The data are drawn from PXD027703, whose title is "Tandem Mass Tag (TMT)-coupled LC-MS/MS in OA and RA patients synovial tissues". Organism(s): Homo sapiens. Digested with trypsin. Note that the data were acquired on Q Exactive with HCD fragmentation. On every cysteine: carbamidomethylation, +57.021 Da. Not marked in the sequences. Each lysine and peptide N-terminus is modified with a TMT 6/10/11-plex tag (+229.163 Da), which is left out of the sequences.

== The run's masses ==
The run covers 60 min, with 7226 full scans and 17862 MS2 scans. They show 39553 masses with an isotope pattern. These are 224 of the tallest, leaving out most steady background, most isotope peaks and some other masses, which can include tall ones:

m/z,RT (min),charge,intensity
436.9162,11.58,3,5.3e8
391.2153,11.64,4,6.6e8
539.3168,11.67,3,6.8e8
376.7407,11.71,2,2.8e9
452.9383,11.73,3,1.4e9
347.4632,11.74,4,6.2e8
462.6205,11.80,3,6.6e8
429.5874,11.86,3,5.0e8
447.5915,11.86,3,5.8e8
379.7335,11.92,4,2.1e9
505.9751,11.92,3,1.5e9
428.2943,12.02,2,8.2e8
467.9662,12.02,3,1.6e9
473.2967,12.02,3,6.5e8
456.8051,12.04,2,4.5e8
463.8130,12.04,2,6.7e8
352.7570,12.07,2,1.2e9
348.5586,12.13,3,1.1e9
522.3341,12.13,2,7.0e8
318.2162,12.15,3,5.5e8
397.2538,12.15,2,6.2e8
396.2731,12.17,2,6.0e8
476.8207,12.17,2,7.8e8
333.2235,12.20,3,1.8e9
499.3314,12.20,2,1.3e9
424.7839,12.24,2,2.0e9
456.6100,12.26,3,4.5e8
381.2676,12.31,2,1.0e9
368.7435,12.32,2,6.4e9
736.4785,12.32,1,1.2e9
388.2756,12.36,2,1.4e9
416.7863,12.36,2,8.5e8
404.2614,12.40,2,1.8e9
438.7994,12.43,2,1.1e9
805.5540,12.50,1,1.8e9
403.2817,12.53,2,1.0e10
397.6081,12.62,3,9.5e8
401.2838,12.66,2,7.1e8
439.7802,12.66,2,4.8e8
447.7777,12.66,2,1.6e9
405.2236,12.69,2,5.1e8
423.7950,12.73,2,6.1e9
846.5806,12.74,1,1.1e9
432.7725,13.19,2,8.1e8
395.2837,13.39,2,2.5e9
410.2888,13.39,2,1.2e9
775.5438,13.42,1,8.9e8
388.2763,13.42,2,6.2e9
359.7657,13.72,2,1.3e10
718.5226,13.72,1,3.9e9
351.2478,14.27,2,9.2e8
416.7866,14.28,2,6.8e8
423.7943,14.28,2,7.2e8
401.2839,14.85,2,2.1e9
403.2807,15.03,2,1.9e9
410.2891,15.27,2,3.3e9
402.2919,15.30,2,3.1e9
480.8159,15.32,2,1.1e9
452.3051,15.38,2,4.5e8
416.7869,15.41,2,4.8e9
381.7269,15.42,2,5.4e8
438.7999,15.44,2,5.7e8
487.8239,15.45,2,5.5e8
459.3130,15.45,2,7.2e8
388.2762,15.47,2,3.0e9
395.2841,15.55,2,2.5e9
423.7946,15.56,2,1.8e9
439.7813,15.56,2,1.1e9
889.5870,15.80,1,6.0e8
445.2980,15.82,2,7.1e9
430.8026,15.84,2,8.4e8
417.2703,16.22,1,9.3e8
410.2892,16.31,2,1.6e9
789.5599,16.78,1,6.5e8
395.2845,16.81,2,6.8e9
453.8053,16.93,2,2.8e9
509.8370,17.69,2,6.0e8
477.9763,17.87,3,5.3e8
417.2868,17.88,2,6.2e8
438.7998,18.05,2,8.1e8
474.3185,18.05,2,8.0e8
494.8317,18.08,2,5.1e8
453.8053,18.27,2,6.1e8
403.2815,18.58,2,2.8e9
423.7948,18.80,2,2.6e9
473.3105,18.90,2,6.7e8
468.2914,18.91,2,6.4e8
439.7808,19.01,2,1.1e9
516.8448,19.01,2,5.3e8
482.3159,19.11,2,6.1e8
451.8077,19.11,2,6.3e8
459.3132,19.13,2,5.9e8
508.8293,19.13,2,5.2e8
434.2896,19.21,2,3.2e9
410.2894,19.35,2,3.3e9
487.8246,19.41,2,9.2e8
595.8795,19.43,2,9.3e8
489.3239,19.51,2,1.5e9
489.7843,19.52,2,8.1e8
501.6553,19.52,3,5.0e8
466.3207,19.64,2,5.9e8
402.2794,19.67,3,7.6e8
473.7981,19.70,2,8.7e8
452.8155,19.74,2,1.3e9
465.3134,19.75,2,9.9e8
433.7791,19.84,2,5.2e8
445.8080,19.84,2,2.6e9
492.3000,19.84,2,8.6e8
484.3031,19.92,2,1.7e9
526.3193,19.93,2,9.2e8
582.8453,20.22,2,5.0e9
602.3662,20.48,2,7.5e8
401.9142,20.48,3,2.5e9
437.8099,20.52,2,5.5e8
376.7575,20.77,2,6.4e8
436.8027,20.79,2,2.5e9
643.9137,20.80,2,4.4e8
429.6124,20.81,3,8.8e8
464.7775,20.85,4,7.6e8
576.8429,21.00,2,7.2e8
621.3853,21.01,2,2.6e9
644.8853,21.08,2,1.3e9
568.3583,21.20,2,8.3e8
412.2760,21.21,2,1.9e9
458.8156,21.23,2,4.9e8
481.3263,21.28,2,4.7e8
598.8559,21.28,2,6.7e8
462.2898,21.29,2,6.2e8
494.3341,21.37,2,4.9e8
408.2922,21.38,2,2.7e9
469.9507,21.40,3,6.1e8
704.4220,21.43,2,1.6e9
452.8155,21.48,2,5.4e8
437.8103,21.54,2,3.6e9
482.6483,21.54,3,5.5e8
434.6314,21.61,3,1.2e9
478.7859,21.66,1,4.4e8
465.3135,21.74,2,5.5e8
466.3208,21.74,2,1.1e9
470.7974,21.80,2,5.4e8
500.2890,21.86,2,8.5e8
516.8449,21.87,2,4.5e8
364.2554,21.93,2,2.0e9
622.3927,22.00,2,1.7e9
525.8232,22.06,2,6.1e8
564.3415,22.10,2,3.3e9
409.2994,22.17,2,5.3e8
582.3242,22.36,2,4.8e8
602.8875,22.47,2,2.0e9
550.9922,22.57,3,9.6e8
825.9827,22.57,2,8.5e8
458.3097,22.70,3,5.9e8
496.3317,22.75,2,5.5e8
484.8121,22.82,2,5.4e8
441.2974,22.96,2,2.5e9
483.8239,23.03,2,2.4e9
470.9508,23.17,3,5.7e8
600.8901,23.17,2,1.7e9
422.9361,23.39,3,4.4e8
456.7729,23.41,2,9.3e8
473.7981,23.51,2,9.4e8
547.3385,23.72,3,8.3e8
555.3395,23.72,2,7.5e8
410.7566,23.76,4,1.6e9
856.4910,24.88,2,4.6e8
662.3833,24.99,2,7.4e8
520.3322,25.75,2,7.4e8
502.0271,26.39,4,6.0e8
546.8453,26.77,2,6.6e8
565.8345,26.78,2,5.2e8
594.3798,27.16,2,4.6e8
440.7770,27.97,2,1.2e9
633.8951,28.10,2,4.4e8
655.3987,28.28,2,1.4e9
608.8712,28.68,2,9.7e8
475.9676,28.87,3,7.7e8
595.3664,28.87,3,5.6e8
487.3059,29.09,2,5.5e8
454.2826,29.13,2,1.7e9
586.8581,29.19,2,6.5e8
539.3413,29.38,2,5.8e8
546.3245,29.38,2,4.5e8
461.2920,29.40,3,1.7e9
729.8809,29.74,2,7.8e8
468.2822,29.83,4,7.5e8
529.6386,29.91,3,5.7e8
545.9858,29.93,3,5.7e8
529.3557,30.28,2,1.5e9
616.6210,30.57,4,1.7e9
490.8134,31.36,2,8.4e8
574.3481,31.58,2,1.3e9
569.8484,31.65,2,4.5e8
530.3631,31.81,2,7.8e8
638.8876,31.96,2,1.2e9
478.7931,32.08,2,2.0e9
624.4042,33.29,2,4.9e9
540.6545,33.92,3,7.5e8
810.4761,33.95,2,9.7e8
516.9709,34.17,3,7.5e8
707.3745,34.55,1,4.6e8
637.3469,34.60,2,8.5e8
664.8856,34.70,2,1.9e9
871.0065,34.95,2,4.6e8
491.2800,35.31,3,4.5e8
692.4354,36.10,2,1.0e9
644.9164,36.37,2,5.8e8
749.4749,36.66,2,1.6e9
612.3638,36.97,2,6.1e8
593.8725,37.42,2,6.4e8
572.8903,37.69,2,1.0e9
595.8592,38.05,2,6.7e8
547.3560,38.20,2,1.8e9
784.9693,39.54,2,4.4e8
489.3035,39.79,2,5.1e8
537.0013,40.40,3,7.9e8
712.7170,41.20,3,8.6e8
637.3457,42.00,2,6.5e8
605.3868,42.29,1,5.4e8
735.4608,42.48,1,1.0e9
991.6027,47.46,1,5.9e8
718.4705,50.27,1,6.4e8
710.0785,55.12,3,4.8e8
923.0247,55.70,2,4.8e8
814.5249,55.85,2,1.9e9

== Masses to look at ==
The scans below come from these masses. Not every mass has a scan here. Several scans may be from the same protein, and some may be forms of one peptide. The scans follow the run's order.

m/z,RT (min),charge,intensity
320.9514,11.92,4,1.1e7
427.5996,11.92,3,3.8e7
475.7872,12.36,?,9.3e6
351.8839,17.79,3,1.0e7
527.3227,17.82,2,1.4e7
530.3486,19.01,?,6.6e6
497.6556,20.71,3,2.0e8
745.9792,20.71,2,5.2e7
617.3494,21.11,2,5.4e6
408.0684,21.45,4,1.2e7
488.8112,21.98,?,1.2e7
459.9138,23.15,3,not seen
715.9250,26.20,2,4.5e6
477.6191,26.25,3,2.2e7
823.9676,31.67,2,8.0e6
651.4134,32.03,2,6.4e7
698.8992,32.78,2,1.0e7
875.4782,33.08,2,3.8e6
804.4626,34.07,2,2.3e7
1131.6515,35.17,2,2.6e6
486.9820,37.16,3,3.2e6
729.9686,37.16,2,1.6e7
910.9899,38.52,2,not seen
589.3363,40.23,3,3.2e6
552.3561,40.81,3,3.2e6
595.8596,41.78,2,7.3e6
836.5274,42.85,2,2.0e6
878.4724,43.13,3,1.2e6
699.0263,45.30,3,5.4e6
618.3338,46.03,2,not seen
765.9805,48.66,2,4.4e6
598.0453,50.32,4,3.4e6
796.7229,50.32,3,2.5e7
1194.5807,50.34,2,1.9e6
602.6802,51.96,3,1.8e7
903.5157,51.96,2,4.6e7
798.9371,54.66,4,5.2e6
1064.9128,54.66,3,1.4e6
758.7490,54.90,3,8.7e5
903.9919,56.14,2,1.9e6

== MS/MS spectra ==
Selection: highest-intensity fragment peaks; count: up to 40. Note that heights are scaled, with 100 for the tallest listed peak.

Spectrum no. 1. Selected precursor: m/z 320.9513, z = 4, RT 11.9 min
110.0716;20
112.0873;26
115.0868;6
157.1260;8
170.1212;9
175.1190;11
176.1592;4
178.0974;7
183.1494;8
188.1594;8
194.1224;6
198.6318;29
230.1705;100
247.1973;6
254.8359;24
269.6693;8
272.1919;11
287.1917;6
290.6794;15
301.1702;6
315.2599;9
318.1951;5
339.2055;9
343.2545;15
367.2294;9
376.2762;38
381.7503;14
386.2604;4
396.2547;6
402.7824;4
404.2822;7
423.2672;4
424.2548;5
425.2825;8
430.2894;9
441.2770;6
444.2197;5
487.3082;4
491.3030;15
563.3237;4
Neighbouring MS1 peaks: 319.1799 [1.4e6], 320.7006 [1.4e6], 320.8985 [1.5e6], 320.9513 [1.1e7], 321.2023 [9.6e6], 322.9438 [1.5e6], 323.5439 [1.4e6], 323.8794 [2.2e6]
Rank 1: GHRPLDK (prob. 99%)
From: Fibrinogen beta chain (FGB, P02675)
Marked peaks: intact tag at 230.1705, y1 at 376.2762, imm R-NH3 at 112.0873, imm H at 110.0716, b3++ at 290.6794, y2 at 491.3030, b4++ at 339.2055, b1 at 287.1917, b3+++ at 194.1224, a2 at 396.2547, b2 at 424.2548, b3-NH3 at 563.3237

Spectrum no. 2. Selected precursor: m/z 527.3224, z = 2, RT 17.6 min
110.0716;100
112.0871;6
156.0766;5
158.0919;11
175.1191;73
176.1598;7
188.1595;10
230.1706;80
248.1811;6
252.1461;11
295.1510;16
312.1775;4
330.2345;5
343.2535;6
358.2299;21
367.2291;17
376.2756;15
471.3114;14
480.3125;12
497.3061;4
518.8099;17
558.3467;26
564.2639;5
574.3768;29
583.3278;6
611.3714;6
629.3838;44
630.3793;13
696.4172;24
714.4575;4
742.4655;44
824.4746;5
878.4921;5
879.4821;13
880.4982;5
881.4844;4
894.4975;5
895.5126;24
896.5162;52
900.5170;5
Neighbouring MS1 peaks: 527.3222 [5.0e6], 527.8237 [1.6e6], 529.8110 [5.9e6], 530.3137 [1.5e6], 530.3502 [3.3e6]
Rank 1: QLSALHR (prob. 99%)
From: Large ribosomal subunit protein eL15 (RPL15, P61313)
Marked peaks: imm H at 110.0716, intact tag at 230.1706, y1 at 175.1191, b4 at 629.3838, b5 at 742.4655, b3 at 558.3467, y6 at 696.4172, b1 at 358.2299, precursor-NH3++ at 518.8099, y2-NH3 at 295.1510, b2 at 471.3114, y1-NH3 at 158.0919, y5 at 583.3278, imm R-NH3 at 112.0871, b4-H2O at 611.3714, a1 at 330.2345, y2 at 312.1775

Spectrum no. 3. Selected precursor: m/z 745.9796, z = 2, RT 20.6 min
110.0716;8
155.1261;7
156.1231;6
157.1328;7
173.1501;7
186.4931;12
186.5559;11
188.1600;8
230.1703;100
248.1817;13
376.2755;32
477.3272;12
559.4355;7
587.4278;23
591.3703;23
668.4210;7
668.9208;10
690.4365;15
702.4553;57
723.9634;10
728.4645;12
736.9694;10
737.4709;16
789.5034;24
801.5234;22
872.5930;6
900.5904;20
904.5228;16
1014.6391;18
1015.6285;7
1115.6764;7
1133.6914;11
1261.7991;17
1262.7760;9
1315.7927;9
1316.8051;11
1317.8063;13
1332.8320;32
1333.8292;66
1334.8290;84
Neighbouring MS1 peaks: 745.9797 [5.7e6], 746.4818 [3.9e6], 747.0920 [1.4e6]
Rank 1: KDVVNTK (prob. 99%)
From: Tetranectin (CLEC3B, P05452)
Marked peaks: intact tag at 230.1703, b2 at 702.4553, y1 at 376.2755, y5 at 789.5034, b1 at 587.4278, y3 at 591.3703, b3 at 801.5234, b4 at 900.5904, b5 at 1014.6391, precursor-NH3++ at 737.4709, y6 at 904.5228, y4 at 690.4365, y2 at 477.3272, precursor-H2O++ at 736.9694, a1 at 559.4355, b6 at 1115.6764, a4 at 872.5930

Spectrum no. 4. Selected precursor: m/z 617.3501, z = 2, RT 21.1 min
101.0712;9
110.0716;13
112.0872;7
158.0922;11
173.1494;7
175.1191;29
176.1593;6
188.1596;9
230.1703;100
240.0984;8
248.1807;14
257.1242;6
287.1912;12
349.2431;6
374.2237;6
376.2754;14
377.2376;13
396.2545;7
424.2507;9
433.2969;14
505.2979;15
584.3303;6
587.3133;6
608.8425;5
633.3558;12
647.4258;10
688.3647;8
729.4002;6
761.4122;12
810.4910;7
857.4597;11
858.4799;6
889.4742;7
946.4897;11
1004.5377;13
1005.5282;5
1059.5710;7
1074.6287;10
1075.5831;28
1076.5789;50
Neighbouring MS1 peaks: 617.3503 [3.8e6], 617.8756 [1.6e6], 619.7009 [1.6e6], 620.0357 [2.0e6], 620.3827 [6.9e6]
Rank 1: FQQQQGLR (prob. 99%)
From: Phosphoribosylformylglycinamidine synthase (PFAS, O15067)
Marked peaks: intact tag at 230.1703, y1 at 175.1191, b2 at 505.2979, b1 at 377.2376, b3 at 633.3558, b4 at 761.4122, b6 at 946.4897, y7 at 857.4597, y1-NH3 at 158.0922, imm Q at 101.0712, b7 at 1059.5710, imm R-NH3 at 112.0872, b5 at 889.4742, y6 at 729.4002, a1 at 349.2431
Probable second peptide in the scan: GHYTIGK (2+, m/z 617.37): y1 at 376.2754, b2 at 424.2507, y2 at 433.2969, b3 at 587.3133, y4 at 647.4258, b4 at 688.3647, y5 at 810.4910

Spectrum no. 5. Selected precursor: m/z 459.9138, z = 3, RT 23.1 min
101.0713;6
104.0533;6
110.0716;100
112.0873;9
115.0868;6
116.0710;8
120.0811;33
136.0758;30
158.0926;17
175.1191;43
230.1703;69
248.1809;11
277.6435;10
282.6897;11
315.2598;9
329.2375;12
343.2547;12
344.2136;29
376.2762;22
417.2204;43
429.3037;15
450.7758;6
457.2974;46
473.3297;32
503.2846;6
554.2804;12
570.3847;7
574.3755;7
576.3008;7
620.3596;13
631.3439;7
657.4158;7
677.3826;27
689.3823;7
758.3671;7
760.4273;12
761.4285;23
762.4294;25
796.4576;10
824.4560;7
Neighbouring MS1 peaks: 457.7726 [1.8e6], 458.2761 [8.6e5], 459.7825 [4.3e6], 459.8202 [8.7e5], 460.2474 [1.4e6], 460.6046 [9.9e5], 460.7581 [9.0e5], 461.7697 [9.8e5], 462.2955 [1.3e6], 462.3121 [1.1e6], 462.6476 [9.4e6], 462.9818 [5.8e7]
Rank 1: NLYGFHGGQR (prob. 99%)
From: Tenascin-X (TNXB, P22105)
Marked peaks: imm H at 110.0716, intact tag at 230.1703, b2 at 457.2974, y4 at 417.2204, y1 at 175.1191, imm F at 120.0811, imm Y at 136.0758, b1 at 344.2136, b4 at 677.3826, y1-NH3 at 158.0926, a2 at 429.3037, b3 at 620.3596, y5 at 554.2804, y5++ at 277.6435, a5 at 796.4576, imm R-NH3 at 112.0873, y7 at 758.3671, b5 at 824.4560, imm Q at 101.0713

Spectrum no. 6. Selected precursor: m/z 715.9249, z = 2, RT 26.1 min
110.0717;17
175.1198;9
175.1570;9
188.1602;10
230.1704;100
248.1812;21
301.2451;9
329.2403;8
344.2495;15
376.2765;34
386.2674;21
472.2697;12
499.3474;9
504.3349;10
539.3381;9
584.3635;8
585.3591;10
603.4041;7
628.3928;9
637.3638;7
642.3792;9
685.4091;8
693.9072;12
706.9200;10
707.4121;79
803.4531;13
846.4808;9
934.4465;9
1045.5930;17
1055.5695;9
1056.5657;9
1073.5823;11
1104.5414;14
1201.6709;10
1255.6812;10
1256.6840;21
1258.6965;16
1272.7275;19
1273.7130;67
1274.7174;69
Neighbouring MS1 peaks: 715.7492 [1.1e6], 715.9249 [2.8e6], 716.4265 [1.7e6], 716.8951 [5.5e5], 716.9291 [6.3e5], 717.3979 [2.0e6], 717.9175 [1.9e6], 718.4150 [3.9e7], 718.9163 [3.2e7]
Rank 1: RLETYYK (prob. 95%)
From: Adenylate kinase isoenzyme 1 (AK1, P00568)
Marked peaks: intact tag at 230.1704, precursor-NH3++ at 707.4121, y1 at 376.2765, b1 at 386.2674, y6 at 1045.5930, y4 at 803.4531, precursor-H2O++ at 706.9200, b6 iso1 at 1056.5657, b3 at 628.3928, y2 at 539.3381, b6 at 1055.5695, b2 at 499.3474

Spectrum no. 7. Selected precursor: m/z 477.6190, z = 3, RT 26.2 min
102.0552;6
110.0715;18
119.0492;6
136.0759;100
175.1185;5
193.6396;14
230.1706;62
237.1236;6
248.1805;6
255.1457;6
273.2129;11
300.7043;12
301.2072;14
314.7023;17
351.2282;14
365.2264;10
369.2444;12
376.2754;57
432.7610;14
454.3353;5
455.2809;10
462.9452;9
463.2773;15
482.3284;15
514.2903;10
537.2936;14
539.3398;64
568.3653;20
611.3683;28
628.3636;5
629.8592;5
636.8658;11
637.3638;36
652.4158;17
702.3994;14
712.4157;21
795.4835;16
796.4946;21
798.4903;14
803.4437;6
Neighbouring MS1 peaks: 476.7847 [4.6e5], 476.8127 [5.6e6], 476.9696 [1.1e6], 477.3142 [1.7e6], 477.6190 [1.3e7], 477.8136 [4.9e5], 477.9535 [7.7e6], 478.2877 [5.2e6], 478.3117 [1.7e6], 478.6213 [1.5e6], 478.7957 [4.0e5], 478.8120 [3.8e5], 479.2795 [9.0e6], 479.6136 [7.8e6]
Same neutral mass as scan 6, in a different charge state and at about the same time. The peaks in common include scan 6's y1, y2 and y4.
Rank 1: RLETYYK (prob. 99%)
From: Adenylate kinase isoenzyme 1 (AK1, P00568)
Marked peaks: imm Y at 136.0759, y2 at 539.3398, intact tag at 230.1706, y1 at 376.2754, b3-NH3 at 611.3683, b4-NH3 at 712.4157, b3++ at 314.7023, b2-NH3 at 482.3284, b1++ at 193.6396, y3 at 702.3994, b4++ at 365.2264, y6-H2O++ at 514.2903, y4 at 803.4437, imm E at 102.0552

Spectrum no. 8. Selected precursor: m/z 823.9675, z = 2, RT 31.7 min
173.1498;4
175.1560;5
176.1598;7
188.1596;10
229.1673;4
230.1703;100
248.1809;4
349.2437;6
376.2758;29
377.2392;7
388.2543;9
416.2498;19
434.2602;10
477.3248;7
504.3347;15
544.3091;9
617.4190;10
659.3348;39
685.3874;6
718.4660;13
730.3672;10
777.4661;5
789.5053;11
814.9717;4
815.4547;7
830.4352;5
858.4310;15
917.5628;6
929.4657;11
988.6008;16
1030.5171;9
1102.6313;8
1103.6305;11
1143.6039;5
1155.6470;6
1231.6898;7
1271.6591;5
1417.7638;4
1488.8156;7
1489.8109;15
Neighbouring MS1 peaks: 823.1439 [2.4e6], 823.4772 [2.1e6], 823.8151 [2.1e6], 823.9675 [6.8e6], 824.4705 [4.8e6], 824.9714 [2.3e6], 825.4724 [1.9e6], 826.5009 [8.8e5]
Rank 1: WQDAQATLQK (prob. 99%)
From: Sorting nexin-1 (SNX1, Q13596)
Marked peaks: intact tag at 230.1703, b3 at 659.3348, y1 at 376.2758, b1 at 416.2498, y7 at 988.6008, b5 at 858.4310, y2 at 504.3347, y4 at 718.4660, y8 at 1103.6305, y5 at 789.5053, b6 at 929.4657, b4 at 730.3672, y3 at 617.4190, b2 at 544.3091, b7 at 1030.5171, a1 at 388.2543, y9 at 1231.6898, precursor-NH3++ at 815.4547, y6 at 917.5628, b9 at 1271.6591, a5 at 830.4352, b8 at 1143.6039

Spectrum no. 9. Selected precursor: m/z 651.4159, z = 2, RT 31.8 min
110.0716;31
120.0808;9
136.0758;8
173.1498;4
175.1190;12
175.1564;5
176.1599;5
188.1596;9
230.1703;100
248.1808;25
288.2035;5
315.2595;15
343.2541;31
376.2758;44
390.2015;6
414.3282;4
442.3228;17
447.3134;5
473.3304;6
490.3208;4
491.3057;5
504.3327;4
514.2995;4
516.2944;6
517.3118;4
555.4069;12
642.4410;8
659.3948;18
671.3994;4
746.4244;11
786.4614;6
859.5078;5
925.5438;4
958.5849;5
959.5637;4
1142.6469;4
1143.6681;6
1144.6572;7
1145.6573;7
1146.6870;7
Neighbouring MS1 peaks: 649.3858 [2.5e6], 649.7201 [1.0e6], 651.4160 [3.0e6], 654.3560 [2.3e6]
Rank 1: LQEALAAK (prob. 98%)
From: Golgin subfamily A member 3 (GOLGA3, Q08378)
Marked peaks: intact tag at 230.1703, y1 at 376.2758, b1 at 343.2541, a1 at 315.2595, y2 at 447.3134, y7 at 959.5637, b4 at 671.3994

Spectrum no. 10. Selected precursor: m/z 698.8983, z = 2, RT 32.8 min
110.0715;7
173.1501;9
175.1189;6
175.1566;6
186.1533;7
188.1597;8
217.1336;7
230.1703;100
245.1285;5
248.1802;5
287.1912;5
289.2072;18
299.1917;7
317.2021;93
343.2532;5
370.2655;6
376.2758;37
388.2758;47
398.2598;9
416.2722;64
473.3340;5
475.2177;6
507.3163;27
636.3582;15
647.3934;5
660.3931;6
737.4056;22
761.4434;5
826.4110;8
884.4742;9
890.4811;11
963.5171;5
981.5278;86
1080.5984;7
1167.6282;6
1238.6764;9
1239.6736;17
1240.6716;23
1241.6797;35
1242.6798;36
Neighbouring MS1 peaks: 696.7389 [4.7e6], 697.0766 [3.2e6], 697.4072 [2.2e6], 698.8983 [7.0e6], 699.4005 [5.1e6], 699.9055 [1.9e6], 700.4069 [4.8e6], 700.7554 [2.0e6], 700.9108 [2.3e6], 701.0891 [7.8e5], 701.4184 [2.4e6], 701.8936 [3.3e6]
Rank 1: SVPFTEMK (prob. 99%)
From: Tenascin-X (TNXB, P22105)
Marked peaks: intact tag at 230.1703, b1 at 317.2021, y6 at 981.5278, b2 at 416.2722, a2 at 388.2758, y1 at 376.2758, y2 at 507.3163, y4 at 737.4056, a1 at 289.2072, y3 at 636.3582, b6 at 890.4811, b2-H2O at 398.2598, y5 at 884.4742, y7 at 1080.5984, PF-CO internal at 217.1336, b4 at 660.3931, PFTE internal at 475.2177, PF internal at 245.1285, b5 at 761.4434, y6-H2O at 963.5171

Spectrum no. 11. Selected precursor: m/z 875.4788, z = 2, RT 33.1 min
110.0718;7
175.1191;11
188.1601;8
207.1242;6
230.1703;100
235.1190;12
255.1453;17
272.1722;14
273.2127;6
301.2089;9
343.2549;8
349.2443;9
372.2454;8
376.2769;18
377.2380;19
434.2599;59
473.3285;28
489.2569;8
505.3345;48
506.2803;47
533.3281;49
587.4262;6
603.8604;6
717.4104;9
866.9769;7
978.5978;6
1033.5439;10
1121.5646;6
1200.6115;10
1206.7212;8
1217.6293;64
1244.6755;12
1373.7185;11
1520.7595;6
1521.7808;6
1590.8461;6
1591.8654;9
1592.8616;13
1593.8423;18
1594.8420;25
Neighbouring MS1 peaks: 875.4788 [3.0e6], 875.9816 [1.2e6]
Rank 1: FGVPSPSTLEPHPR (prob. 99%)
From: Tenascin-X (TNXB, P22105) (or a close relative)
Marked peaks: intact tag at 230.1703, y11 at 1217.6293, b2 at 434.2599, b3 at 533.3281, a3 at 505.3345, y4 at 506.2803, b1 at 377.2380, y2-NH3 at 255.1453, y2 at 272.1722, PH internal at 235.1190, b10 at 1244.6755, y1 at 175.1191, y13 at 1373.7185, y9 at 1033.5439, y11-NH3 at 1200.6115, b5 at 717.4104, a1 at 349.2443, y4-NH3 at 489.2569, imm H at 110.0718, PH-CO internal at 207.1242

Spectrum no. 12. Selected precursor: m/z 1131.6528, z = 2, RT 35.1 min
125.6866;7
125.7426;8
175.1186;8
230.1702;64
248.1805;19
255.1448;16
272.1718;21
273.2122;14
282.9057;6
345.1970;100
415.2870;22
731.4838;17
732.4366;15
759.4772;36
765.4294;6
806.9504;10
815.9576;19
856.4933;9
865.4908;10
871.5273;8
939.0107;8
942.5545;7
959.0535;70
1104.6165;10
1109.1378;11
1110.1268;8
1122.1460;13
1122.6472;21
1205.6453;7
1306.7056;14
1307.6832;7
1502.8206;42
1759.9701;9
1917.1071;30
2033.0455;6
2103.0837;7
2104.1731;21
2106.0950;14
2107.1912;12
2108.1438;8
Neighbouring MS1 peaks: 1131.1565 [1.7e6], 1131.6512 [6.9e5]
Rank 1: N(deam)GKPVTTGVSETVFLPR isolated at M+1 (prob. 90%)
From: HLA class II histocompatibility antigen, DR alpha chain (HLA-DRA, P01903)
Marked peaks: b1 at 345.1970, y16++ at 959.0535, intact tag at 230.1702, y14 at 1502.8206, b3 at 759.4772, y16 at 1917.1071, GK internal at 415.2870, precursor-NH3++ at 1122.6472, y2 at 272.1718, b12++ at 815.9576, a3 at 731.4838, y2-NH3 at 255.1448, y6 at 732.4366, y12 at 1306.7056, precursor-H2O++ at 1122.1460, b12-H2O++ at 806.9504, y10 at 1104.6165, b13++ at 865.4908, b13-H2O++ at 856.4933, y1 at 175.1186, y11 at 1205.6453, b11++ at 765.4294

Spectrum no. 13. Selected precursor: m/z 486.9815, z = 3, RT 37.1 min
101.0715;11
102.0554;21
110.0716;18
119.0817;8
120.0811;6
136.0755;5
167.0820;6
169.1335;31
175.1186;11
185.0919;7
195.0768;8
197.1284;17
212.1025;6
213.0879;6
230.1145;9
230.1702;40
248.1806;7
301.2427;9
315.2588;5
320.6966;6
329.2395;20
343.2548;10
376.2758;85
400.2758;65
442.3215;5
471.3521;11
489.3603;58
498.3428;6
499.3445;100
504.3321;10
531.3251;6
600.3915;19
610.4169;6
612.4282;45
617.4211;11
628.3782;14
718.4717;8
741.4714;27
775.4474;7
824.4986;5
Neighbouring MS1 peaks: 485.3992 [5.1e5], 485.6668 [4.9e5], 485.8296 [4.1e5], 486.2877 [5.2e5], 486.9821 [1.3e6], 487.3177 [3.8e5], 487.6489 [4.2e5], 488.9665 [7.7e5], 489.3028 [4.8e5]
Rank 1: VAVLETQLK (prob. 99%)
From: KN motif and ankyrin repeat domain-containing protein 2 (KANK2, Q63ZY3)
Marked peaks: b3 at 499.3445, y1 at 376.2758, b2 at 400.2758, y2 at 489.3603, b4 at 612.4282, intact tag at 230.1702, b5 at 741.4714, imm E at 102.0554, b1 at 329.2395, y3-NH3 at 600.3915, y3 at 617.4211, a3 at 471.3521, imm Q at 101.0715, a1 at 301.2427, TQ internal at 230.1145, y4 at 718.4717, TQ-H2O internal at 212.1025

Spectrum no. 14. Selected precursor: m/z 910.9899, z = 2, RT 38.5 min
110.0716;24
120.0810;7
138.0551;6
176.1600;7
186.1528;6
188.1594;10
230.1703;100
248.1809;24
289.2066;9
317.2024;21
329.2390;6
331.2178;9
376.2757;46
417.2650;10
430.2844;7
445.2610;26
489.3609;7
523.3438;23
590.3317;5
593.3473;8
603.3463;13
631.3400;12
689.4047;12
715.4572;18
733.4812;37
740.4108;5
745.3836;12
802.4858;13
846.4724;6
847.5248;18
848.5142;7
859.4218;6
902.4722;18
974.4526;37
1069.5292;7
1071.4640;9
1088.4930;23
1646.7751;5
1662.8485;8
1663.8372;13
Rank 1: SQWNNDNPLFK (prob. 99%)
From: Integrin beta-2 (ITGB2, P05107)
Marked peaks: intact tag at 230.1703, y1 at 376.2757, y4 at 733.4812, b6 at 974.4526, b2 at 445.2610, y2 at 523.3438, b7 at 1088.4930, b1 at 317.2024, y5 at 847.5248, precursor-NH3++ at 902.4722, a3 at 603.3463, b3 at 631.3400, b4 at 745.3836, a2 at 417.2650, b7-NH3 at 1071.4640, a1 at 289.2066, imm F at 120.0810, b5 at 859.4218

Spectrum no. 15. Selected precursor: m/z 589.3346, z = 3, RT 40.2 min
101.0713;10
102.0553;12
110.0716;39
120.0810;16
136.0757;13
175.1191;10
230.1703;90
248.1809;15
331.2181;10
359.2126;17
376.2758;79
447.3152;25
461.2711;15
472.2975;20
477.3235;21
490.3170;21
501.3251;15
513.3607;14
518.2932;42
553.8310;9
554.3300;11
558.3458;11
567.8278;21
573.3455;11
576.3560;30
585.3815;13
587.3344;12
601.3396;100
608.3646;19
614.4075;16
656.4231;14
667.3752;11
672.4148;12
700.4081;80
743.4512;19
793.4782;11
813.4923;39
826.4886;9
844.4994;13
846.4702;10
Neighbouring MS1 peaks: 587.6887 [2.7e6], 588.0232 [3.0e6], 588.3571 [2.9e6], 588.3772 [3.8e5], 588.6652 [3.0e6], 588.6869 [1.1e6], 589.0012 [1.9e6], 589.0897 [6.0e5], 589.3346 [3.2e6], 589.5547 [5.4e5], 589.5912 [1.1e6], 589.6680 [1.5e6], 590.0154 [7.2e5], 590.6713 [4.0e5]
Rank 1: EIEQNGASRSSK isolated at M+2 (prob. 85%)
From: Transmembrane and coiled-coil domain protein 3 (TMCC3, Q9ULS5)
Marked peaks: b3 at 601.3396, intact tag at 230.1703, y1 at 376.2758, y8++ at 518.2932, b2 at 472.2975, b1 at 359.2126, y7++ at 461.2711, imm E at 102.0553, y5 at 793.4782, a3 at 573.3455, imm Q at 101.0713, a1 at 331.2181

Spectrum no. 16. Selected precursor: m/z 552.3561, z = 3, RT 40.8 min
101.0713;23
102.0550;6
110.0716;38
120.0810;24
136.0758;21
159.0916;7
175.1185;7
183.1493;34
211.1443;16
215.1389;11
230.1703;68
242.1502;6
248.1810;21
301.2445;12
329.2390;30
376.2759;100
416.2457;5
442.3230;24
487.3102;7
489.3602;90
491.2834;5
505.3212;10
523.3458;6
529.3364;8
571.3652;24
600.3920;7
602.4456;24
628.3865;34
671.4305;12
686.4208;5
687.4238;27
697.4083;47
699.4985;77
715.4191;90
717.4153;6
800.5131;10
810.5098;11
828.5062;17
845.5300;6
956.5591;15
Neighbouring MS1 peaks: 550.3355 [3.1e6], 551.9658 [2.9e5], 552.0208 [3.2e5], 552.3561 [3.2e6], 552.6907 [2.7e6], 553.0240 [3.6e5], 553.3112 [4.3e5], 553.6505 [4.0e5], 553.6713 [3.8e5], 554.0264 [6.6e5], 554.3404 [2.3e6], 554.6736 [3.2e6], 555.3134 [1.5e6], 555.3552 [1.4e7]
Rank 1: VIEGSLQPIIK (prob. 99%)
From: Periostin (POSTN, Q15063)
Marked peaks: y1 at 376.2759, y2 at 489.3602, b5 at 715.4191, y4 at 699.4985, intact tag at 230.1703, b5-H2O at 697.4083, b4 at 628.3865, PI-CO internal at 183.1493, b1 at 329.2390, a5 at 687.4238, y3 at 602.4456, b2 at 442.3230, b3 at 571.3652, imm Q at 101.0713, b6 at 828.5062, PI internal at 211.1443, b7 at 956.5591, a1 at 301.2445, a6 at 800.5131, a4 at 600.3920, LQ internal at 242.1502, imm E at 102.0550

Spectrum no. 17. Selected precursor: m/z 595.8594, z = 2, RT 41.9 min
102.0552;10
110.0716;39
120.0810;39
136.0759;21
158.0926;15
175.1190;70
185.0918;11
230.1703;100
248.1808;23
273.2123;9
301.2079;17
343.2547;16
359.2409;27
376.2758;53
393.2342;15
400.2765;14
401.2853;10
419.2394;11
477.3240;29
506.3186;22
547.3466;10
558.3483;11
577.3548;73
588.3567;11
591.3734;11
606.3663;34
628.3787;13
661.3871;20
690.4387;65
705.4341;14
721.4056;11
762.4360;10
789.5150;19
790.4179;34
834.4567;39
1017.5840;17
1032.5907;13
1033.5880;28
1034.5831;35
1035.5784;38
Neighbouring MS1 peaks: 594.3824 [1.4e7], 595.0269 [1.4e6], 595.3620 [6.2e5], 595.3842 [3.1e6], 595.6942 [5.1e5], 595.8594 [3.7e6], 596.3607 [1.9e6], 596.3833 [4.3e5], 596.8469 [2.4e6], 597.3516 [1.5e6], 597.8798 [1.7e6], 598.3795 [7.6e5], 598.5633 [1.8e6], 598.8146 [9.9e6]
Rank 1: AVFNEILR (prob. 99%)
From: HCLS1-binding protein 3 (HS1BP3, Q53T59)
Marked peaks: intact tag at 230.1703, y1 at 175.1190, imm F at 120.0810, b4 at 661.3871, b1 at 301.2079, y1-NH3 at 158.0926, b2 at 400.2765, y3 at 401.2853, imm E at 102.0552, b3 at 547.3466, a1 at 273.2123

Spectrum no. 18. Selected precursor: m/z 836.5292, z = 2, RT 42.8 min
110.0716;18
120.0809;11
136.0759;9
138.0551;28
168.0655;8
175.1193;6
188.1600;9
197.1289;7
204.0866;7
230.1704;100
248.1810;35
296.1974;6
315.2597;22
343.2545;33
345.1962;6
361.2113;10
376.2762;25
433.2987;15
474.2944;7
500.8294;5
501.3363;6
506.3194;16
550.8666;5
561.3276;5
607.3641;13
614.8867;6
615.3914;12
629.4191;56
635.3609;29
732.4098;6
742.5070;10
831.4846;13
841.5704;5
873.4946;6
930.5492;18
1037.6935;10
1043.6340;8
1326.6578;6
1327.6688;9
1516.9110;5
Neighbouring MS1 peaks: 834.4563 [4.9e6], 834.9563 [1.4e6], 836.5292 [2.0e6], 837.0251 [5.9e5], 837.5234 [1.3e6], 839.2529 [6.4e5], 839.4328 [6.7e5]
Rank 1: LYEPVVIPVGK (prob. 99%)
From: Neutrophil cytosol factor 2 (NCF2, P19878)
Marked peaks: intact tag at 230.1704, y4 at 629.4191, b1 at 343.2545, b3 at 635.3609, y1 at 376.2762, a1 at 315.2597, b6 at 930.5492, b2 at 506.3194, y2 at 433.2987, b5 at 831.4846, a3 at 607.3641, y8 at 1037.6935, y5 at 742.5070, imm Y at 136.0759, b7 at 1043.6340, PV internal at 197.1289, PVV internal at 296.1974, b4 at 732.4098, y6 at 841.5704

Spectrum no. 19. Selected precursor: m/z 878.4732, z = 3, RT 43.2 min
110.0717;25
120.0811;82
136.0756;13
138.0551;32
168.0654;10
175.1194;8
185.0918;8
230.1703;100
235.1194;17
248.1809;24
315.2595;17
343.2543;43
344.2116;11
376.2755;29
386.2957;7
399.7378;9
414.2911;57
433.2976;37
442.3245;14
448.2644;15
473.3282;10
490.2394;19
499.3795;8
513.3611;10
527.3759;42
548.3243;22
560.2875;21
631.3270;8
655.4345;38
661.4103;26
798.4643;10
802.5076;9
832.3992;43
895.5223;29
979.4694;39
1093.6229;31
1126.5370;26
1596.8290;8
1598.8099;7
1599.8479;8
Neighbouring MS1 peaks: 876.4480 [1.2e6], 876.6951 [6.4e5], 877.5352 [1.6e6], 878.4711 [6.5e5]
Rank 1: NTN(deam)GSQFFITTVPTPHLDGK (prob. 95%)
From: Peptidyl-prolyl cis-trans isomerase D (PPID, Q08752)
Marked peaks: intact tag at 230.1703, imm F at 120.0811, b6 at 832.3992, b7 at 979.4694, y2 at 433.2976, y8 at 1093.6229, y6 at 895.5223, y1 at 376.2755, b8 at 1126.5370, y4 at 661.4103, imm H at 110.0717, y3 at 548.3243, b3 at 560.2875, PH internal at 235.1194, y6++ at 448.2644, b1 at 344.2116, y5 at 798.4643, y5++ at 399.7378

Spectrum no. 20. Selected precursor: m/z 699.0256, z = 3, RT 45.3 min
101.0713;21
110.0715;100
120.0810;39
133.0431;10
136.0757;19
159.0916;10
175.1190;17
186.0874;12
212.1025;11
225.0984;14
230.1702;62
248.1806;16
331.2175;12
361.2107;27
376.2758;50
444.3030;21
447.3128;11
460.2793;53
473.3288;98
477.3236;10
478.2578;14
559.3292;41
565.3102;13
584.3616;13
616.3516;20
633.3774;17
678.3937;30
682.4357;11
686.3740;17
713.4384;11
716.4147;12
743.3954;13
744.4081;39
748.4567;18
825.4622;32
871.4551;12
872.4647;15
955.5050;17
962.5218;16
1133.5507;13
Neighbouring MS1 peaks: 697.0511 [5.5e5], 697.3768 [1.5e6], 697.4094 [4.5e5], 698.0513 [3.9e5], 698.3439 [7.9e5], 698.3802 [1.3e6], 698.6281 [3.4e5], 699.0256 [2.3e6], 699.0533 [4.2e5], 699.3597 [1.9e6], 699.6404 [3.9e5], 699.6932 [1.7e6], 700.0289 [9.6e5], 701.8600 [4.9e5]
Rank 1: MVPEGQFDHFLVQYR (prob. 99%)
From: Tenascin-X (TNXB, P22105)
Marked peaks: imm H at 110.0715, intact tag at 230.1702, b2 at 460.2793, imm F at 120.0810, y6 at 825.4622, y5 at 678.3937, b1 at 361.2107, imm Q at 101.0713, imm Y at 136.0757, y1 at 175.1190, b4 at 686.3740, y7 at 962.5218, y4 at 565.3102, b8 at 1133.5507, b5 at 743.3954, b6 at 871.4551, GQ internal at 186.0874

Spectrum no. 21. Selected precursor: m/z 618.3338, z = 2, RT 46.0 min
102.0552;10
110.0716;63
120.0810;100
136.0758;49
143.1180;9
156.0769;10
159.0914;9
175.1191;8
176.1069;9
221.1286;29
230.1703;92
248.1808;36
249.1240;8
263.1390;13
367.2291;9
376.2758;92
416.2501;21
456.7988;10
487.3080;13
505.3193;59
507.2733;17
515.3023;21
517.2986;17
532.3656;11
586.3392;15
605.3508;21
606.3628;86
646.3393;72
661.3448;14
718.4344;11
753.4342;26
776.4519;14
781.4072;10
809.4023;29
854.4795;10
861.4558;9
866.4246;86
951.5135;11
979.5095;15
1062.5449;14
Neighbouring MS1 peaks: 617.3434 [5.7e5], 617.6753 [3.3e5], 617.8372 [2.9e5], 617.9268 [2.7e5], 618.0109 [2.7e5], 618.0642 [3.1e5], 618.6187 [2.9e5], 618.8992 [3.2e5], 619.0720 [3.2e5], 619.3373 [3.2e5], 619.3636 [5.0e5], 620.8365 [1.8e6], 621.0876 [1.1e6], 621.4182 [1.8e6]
Rank 1: unknown

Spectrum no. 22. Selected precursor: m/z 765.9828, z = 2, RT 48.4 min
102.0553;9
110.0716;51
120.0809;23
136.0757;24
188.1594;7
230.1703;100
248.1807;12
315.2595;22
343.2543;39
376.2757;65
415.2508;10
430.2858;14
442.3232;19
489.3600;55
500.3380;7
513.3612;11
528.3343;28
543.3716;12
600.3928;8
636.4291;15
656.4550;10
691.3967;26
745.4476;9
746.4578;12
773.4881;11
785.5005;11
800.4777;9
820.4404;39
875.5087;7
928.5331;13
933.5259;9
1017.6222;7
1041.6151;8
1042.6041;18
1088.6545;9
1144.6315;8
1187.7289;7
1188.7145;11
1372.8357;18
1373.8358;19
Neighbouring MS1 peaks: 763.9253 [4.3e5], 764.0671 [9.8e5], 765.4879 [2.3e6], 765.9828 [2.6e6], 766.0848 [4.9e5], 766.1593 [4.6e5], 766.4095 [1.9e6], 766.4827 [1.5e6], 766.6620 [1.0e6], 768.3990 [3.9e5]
Rank 1: LSLLEAADLK (prob. 99%)
From: Periostin (POSTN, Q15063)
Marked peaks: intact tag at 230.1703, y1 at 376.2757, y2 at 489.3600, b1 at 343.2543, a1 at 315.2595, b8 at 1042.6041, b2 at 430.2858, y5 at 746.4578, b3 at 543.3716, y9 at 1188.7145, b5 at 785.5005, b4 at 656.4550, imm E at 102.0553, y6 at 875.5087

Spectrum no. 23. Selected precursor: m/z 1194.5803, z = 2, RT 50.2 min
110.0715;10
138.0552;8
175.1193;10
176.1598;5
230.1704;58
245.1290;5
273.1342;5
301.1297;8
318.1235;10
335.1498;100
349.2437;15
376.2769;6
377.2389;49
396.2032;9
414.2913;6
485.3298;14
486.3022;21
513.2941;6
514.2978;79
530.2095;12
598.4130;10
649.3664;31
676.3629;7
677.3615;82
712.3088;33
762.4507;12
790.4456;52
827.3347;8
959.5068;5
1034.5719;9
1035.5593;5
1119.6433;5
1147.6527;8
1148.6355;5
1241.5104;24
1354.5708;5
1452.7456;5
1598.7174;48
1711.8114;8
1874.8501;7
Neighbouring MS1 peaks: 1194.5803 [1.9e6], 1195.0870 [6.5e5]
Rank 1: FHYLPFLPSTEDVYDCR (prob. 99%)
From: HLA class II histocompatibility antigen, DR alpha chain (HLA-DRA, P01903)
Marked peaks: y2 at 335.1498, b3 at 677.3615, b2 at 514.2978, intact tag at 230.1704, b4 at 790.4456, b1 at 377.2389, y13 at 1598.7174, y5 at 712.3088, a3 at 649.3664, y10 at 1241.5104, a2 at 486.3022, a1 at 349.2437, a4 at 762.4507, PSTED internal at 530.2095, imm H at 110.0715, y1 at 175.1193, y2-NH3 at 318.1235, b6 at 1034.5719, HY internal at 301.1297, y6 at 827.3347, y14 at 1711.8114, b7 at 1147.6527, y15 at 1874.8501, PF internal at 245.1290, HY-CO internal at 273.1342

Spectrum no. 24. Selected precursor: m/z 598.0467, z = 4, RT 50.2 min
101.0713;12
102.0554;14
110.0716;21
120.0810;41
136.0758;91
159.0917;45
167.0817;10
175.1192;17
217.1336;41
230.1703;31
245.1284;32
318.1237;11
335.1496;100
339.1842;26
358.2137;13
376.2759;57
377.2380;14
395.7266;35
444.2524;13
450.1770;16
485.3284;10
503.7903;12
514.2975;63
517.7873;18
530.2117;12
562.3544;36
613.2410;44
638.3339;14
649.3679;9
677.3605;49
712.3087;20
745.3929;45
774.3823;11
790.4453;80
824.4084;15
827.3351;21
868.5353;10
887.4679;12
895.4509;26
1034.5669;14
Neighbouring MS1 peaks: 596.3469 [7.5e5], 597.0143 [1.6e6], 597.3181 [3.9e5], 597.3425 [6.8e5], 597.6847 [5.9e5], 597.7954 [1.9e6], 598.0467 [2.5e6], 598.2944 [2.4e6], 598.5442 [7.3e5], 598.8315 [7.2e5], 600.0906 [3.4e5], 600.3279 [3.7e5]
Rank 1: FHYLPFLPSTEDVYDCR isolated at M+1 (prob. 99%)
From: HLA class II histocompatibility antigen, DR alpha chain (HLA-DRA, P01903)
Marked peaks: y2 at 335.1496, imm Y at 136.0758, b4 at 790.4453, b2 at 514.2975, b3 at 677.3605, y4 at 613.2410, imm F at 120.0810, PF-CO internal at 217.1336, b4++ at 395.7266, PF internal at 245.1284, intact tag at 230.1703, b3++ at 339.1842, y6 at 827.3351, imm H at 110.0716, y5 at 712.3087, b6++ at 517.7873, y1 at 175.1192, y3 at 450.1770, b1 at 377.2380, imm E at 102.0554, b6 at 1034.5669, b5++ at 444.2524, LPF internal at 358.2137, PSTED internal at 530.2117, y2-NH3 at 318.1237, a3 at 649.3679

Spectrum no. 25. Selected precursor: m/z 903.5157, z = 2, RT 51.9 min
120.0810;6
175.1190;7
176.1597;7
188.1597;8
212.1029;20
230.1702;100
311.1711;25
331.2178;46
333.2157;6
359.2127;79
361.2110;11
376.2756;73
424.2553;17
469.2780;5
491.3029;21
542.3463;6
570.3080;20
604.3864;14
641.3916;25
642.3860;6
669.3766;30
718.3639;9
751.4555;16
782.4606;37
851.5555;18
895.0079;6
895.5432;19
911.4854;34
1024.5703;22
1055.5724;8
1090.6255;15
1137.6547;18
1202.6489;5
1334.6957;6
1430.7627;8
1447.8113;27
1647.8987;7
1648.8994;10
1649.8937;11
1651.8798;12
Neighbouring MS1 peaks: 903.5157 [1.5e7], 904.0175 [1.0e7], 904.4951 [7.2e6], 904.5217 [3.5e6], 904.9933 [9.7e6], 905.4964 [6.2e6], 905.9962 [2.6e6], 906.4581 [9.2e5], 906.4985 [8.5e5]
Rank 1: EPNVLICFIDK (prob. 99%)
From: HLA class II histocompatibility antigen, DR alpha chain (HLA-DRA, P01903)
Marked peaks: intact tag at 230.1702, b1 at 359.2127, y1 at 376.2756, a1 at 331.2178, b5 at 782.4606, y5 at 911.4854, b4 at 669.3766, y10 at 1447.8113, PNV internal at 311.1711, y6 at 1024.5703, y2 at 491.3029, b3 at 570.3080, PN internal at 212.1029, b6 at 895.5432, y7 at 1137.6547, PNVL internal at 424.2553, y4 at 751.4555, y3 at 604.3864, b10 at 1430.7627, b7 at 1055.5724, imm F at 120.0810, precursor-NH3++ at 895.0079, b8 at 1202.6489

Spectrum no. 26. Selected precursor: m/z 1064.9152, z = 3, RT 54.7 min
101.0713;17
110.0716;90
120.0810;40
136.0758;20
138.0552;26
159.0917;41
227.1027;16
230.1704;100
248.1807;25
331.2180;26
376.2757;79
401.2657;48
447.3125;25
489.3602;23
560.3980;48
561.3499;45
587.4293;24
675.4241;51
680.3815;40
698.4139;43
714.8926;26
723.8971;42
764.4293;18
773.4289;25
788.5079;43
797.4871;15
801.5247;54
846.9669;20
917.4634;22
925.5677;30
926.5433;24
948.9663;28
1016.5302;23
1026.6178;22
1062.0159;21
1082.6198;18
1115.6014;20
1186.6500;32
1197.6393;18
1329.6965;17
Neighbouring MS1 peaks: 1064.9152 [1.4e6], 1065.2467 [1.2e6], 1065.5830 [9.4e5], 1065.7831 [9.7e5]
Rank 1: KVN(deam)AEGSVDSVFSQVCTHLDALK (prob. 98%)
From: Adenylate kinase isoenzyme 1 (AK1, P00568)
Marked peaks: intact tag at 230.1704, imm H at 110.0716, y1 at 376.2757, b3 at 801.5247, y4 at 675.4241, y3 at 560.3980, b3++ at 401.2657, y5 at 788.5079, b10++ at 723.8971, b9++ at 680.3815, imm F at 120.0810, y8 at 1186.6500, y6 at 925.5677, b10-H2O++ at 714.8926, b11++ at 773.4289, b1 at 587.4293, y2 at 489.3602, y7 at 1026.6178, b12++ at 846.9669, b11-H2O++ at 764.4293, imm Q at 101.0713

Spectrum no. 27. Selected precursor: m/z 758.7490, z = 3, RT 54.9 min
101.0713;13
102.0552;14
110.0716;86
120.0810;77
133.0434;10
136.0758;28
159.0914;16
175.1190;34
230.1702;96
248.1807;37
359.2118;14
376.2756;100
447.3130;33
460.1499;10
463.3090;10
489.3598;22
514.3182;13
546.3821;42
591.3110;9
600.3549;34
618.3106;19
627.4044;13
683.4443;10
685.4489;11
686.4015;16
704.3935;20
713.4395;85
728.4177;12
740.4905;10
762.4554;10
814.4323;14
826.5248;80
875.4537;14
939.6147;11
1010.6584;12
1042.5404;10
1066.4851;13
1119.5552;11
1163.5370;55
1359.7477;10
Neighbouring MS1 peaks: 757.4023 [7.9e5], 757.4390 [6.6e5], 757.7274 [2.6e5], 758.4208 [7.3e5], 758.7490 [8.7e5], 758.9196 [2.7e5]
Rank 1: EIAGLLLAVPSCDISLTDR isolated at M+2 (prob. 90%)
From: KN motif and ankyrin repeat domain-containing protein 2 (KANK2, Q63ZY3)
Marked peaks: intact tag at 230.1702, b5 at 713.4395, b6 at 826.5248, y10 at 1163.5370, y1 at 175.1190, b4 at 600.3549, y6 at 704.3935, b1 at 359.2118, imm E at 102.0552, y9 at 1066.4851, b7 at 939.6147, a5 at 685.4489, PSCD internal at 460.1499, imm C(cam) at 133.0434, y5 at 591.3110

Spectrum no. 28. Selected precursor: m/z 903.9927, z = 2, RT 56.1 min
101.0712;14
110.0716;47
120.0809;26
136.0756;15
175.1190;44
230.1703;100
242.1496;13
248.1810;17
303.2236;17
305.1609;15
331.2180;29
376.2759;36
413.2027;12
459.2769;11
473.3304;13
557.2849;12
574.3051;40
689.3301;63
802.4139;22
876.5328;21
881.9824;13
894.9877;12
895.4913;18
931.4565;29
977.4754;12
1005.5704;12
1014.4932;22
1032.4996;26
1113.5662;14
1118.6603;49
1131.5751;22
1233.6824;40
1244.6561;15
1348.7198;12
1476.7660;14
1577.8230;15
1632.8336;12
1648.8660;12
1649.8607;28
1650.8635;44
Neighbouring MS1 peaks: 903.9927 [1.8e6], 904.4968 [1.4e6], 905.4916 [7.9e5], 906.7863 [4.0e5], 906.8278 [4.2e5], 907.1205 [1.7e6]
Rank 1: TQDDIETVLQLFR (prob. 99%)
From: KN motif and ankyrin repeat domain-containing protein 2 (KANK2, Q63ZY3)
Marked peaks: intact tag at 230.1703, b4 at 689.3301, y9 at 1118.6603, y1 at 175.1190, y10 at 1233.6824, b3 at 574.3051, b1 at 331.2180, b6 at 931.4565, b7 at 1032.4996, imm F at 120.0809, b7-H2O at 1014.4932, b5 at 802.4139, b8 at 1131.5751, y7 at 876.5328, precursor-H2O++ iso1 at 895.4913, a1 at 303.2236, b9 at 1244.6561, y2-NH3 at 305.1609, b8-H2O at 1113.5662, y12 at 1476.7660, imm Q at 101.0712, LQ internal at 242.1496, y8 at 1005.5704, precursor-H2O++ at 894.9877, y11 at 1348.7198, b2 at 459.2769

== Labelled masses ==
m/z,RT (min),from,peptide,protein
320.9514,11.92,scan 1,GHRPLDK,FGB
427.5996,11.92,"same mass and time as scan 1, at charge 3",GHRPLDK,FGB
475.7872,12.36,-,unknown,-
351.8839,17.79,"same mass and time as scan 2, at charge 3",QLSALHR,RPL15
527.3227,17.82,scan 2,QLSALHR,RPL15
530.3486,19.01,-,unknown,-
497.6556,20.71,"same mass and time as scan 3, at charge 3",KDVVNTK,CLEC3B
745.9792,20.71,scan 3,KDVVNTK,CLEC3B
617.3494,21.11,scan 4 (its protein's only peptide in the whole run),FQQQQGLR,PFAS (rests on one peptide)
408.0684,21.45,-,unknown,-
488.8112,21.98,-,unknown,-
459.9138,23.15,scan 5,NLYGFHGGQR,TNXB
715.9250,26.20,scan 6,RLETYYK,AK1
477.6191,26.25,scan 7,RLETYYK,AK1
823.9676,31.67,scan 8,WQDAQATLQK,SNX1
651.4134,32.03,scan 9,LQEALAAK,GOLGA3
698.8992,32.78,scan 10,SVPFTEMK,TNXB
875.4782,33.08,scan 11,FGVPSPSTLEPHPR,TNXB (or a close relative)
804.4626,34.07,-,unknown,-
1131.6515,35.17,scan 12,N(deam)GKPVTTGVSETVFLPR isolated at M+1,HLA-DRA
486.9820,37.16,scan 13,VAVLETQLK,KANK2
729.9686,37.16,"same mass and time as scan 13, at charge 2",VAVLETQLK,KANK2
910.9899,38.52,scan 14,SQWNNDNPLFK,ITGB2
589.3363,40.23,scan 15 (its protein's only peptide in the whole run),EIEQNGASRSSK isolated at M+2,TMCC3 (rests on one peptide)
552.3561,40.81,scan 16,VIEGSLQPIIK,POSTN
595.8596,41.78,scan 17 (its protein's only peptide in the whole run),AVFNEILR,HS1BP3 (rests on one peptide)
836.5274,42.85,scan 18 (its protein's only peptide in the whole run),LYEPVVIPVGK,NCF2 (rests on one peptide)
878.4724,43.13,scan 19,NTN(deam)GSQFFITTVPTPHLDGK,PPID
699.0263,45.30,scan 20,MVPEGQFDHFLVQYR,TNXB
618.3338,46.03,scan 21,unknown,-
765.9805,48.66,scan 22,LSLLEAADLK,POSTN
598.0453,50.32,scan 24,FHYLPFLPSTEDVYDCR isolated at M+1,HLA-DRA
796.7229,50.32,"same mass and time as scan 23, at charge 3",FHYLPFLPSTEDVYDCR,HLA-DRA
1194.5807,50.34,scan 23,FHYLPFLPSTEDVYDCR,HLA-DRA
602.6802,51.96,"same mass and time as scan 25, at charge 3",EPNVLICFIDK,HLA-DRA
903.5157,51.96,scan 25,EPNVLICFIDK,HLA-DRA
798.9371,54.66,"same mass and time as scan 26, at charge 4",KVN(deam)AEGSVDSVFSQVCTHLDALK,AK1
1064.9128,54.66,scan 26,KVN(deam)AEGSVDSVFSQVCTHLDALK,AK1
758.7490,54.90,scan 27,EIAGLLLAVPSCDISLTDR isolated at M+2,KANK2
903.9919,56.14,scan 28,TQDDIETVLQLFR,KANK2

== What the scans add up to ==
- Scans 5, 10, 11 and 20: 4 peptides of Tenascin-X (TNXB, P22105). These scans cover residues 2054-2063, 2865-2879, 3689-3702 and 4224-4231 of its 4244 residues. 1 of the peptides could also come from a close relative.
- Scans 6, 7 and 26: 2 peptides of Adenylate kinase isoenzyme 1 (AK1, P00568). These scans cover residues 149-155 and 172-194 of its 194 residues.
- Scans 12, 23, 24 and 25: 3 peptides of HLA class II histocompatibility antigen, DR alpha chain (HLA-DRA, P01903). These scans cover residues 126-136, 149-165 and 173-189 of its 254 residues.
- Scans 13, 27 and 28: 3 peptides of KN motif and ankyrin repeat domain-containing protein 2 (KANK2, Q63ZY3). These scans cover residues 289-297, 715-727 and 786-804 of its 851 residues.
- Scans 16 and 22: 2 peptides of Periostin (POSTN, Q15063). These scans cover residues 513-522 and 684-694 of its 836 residues.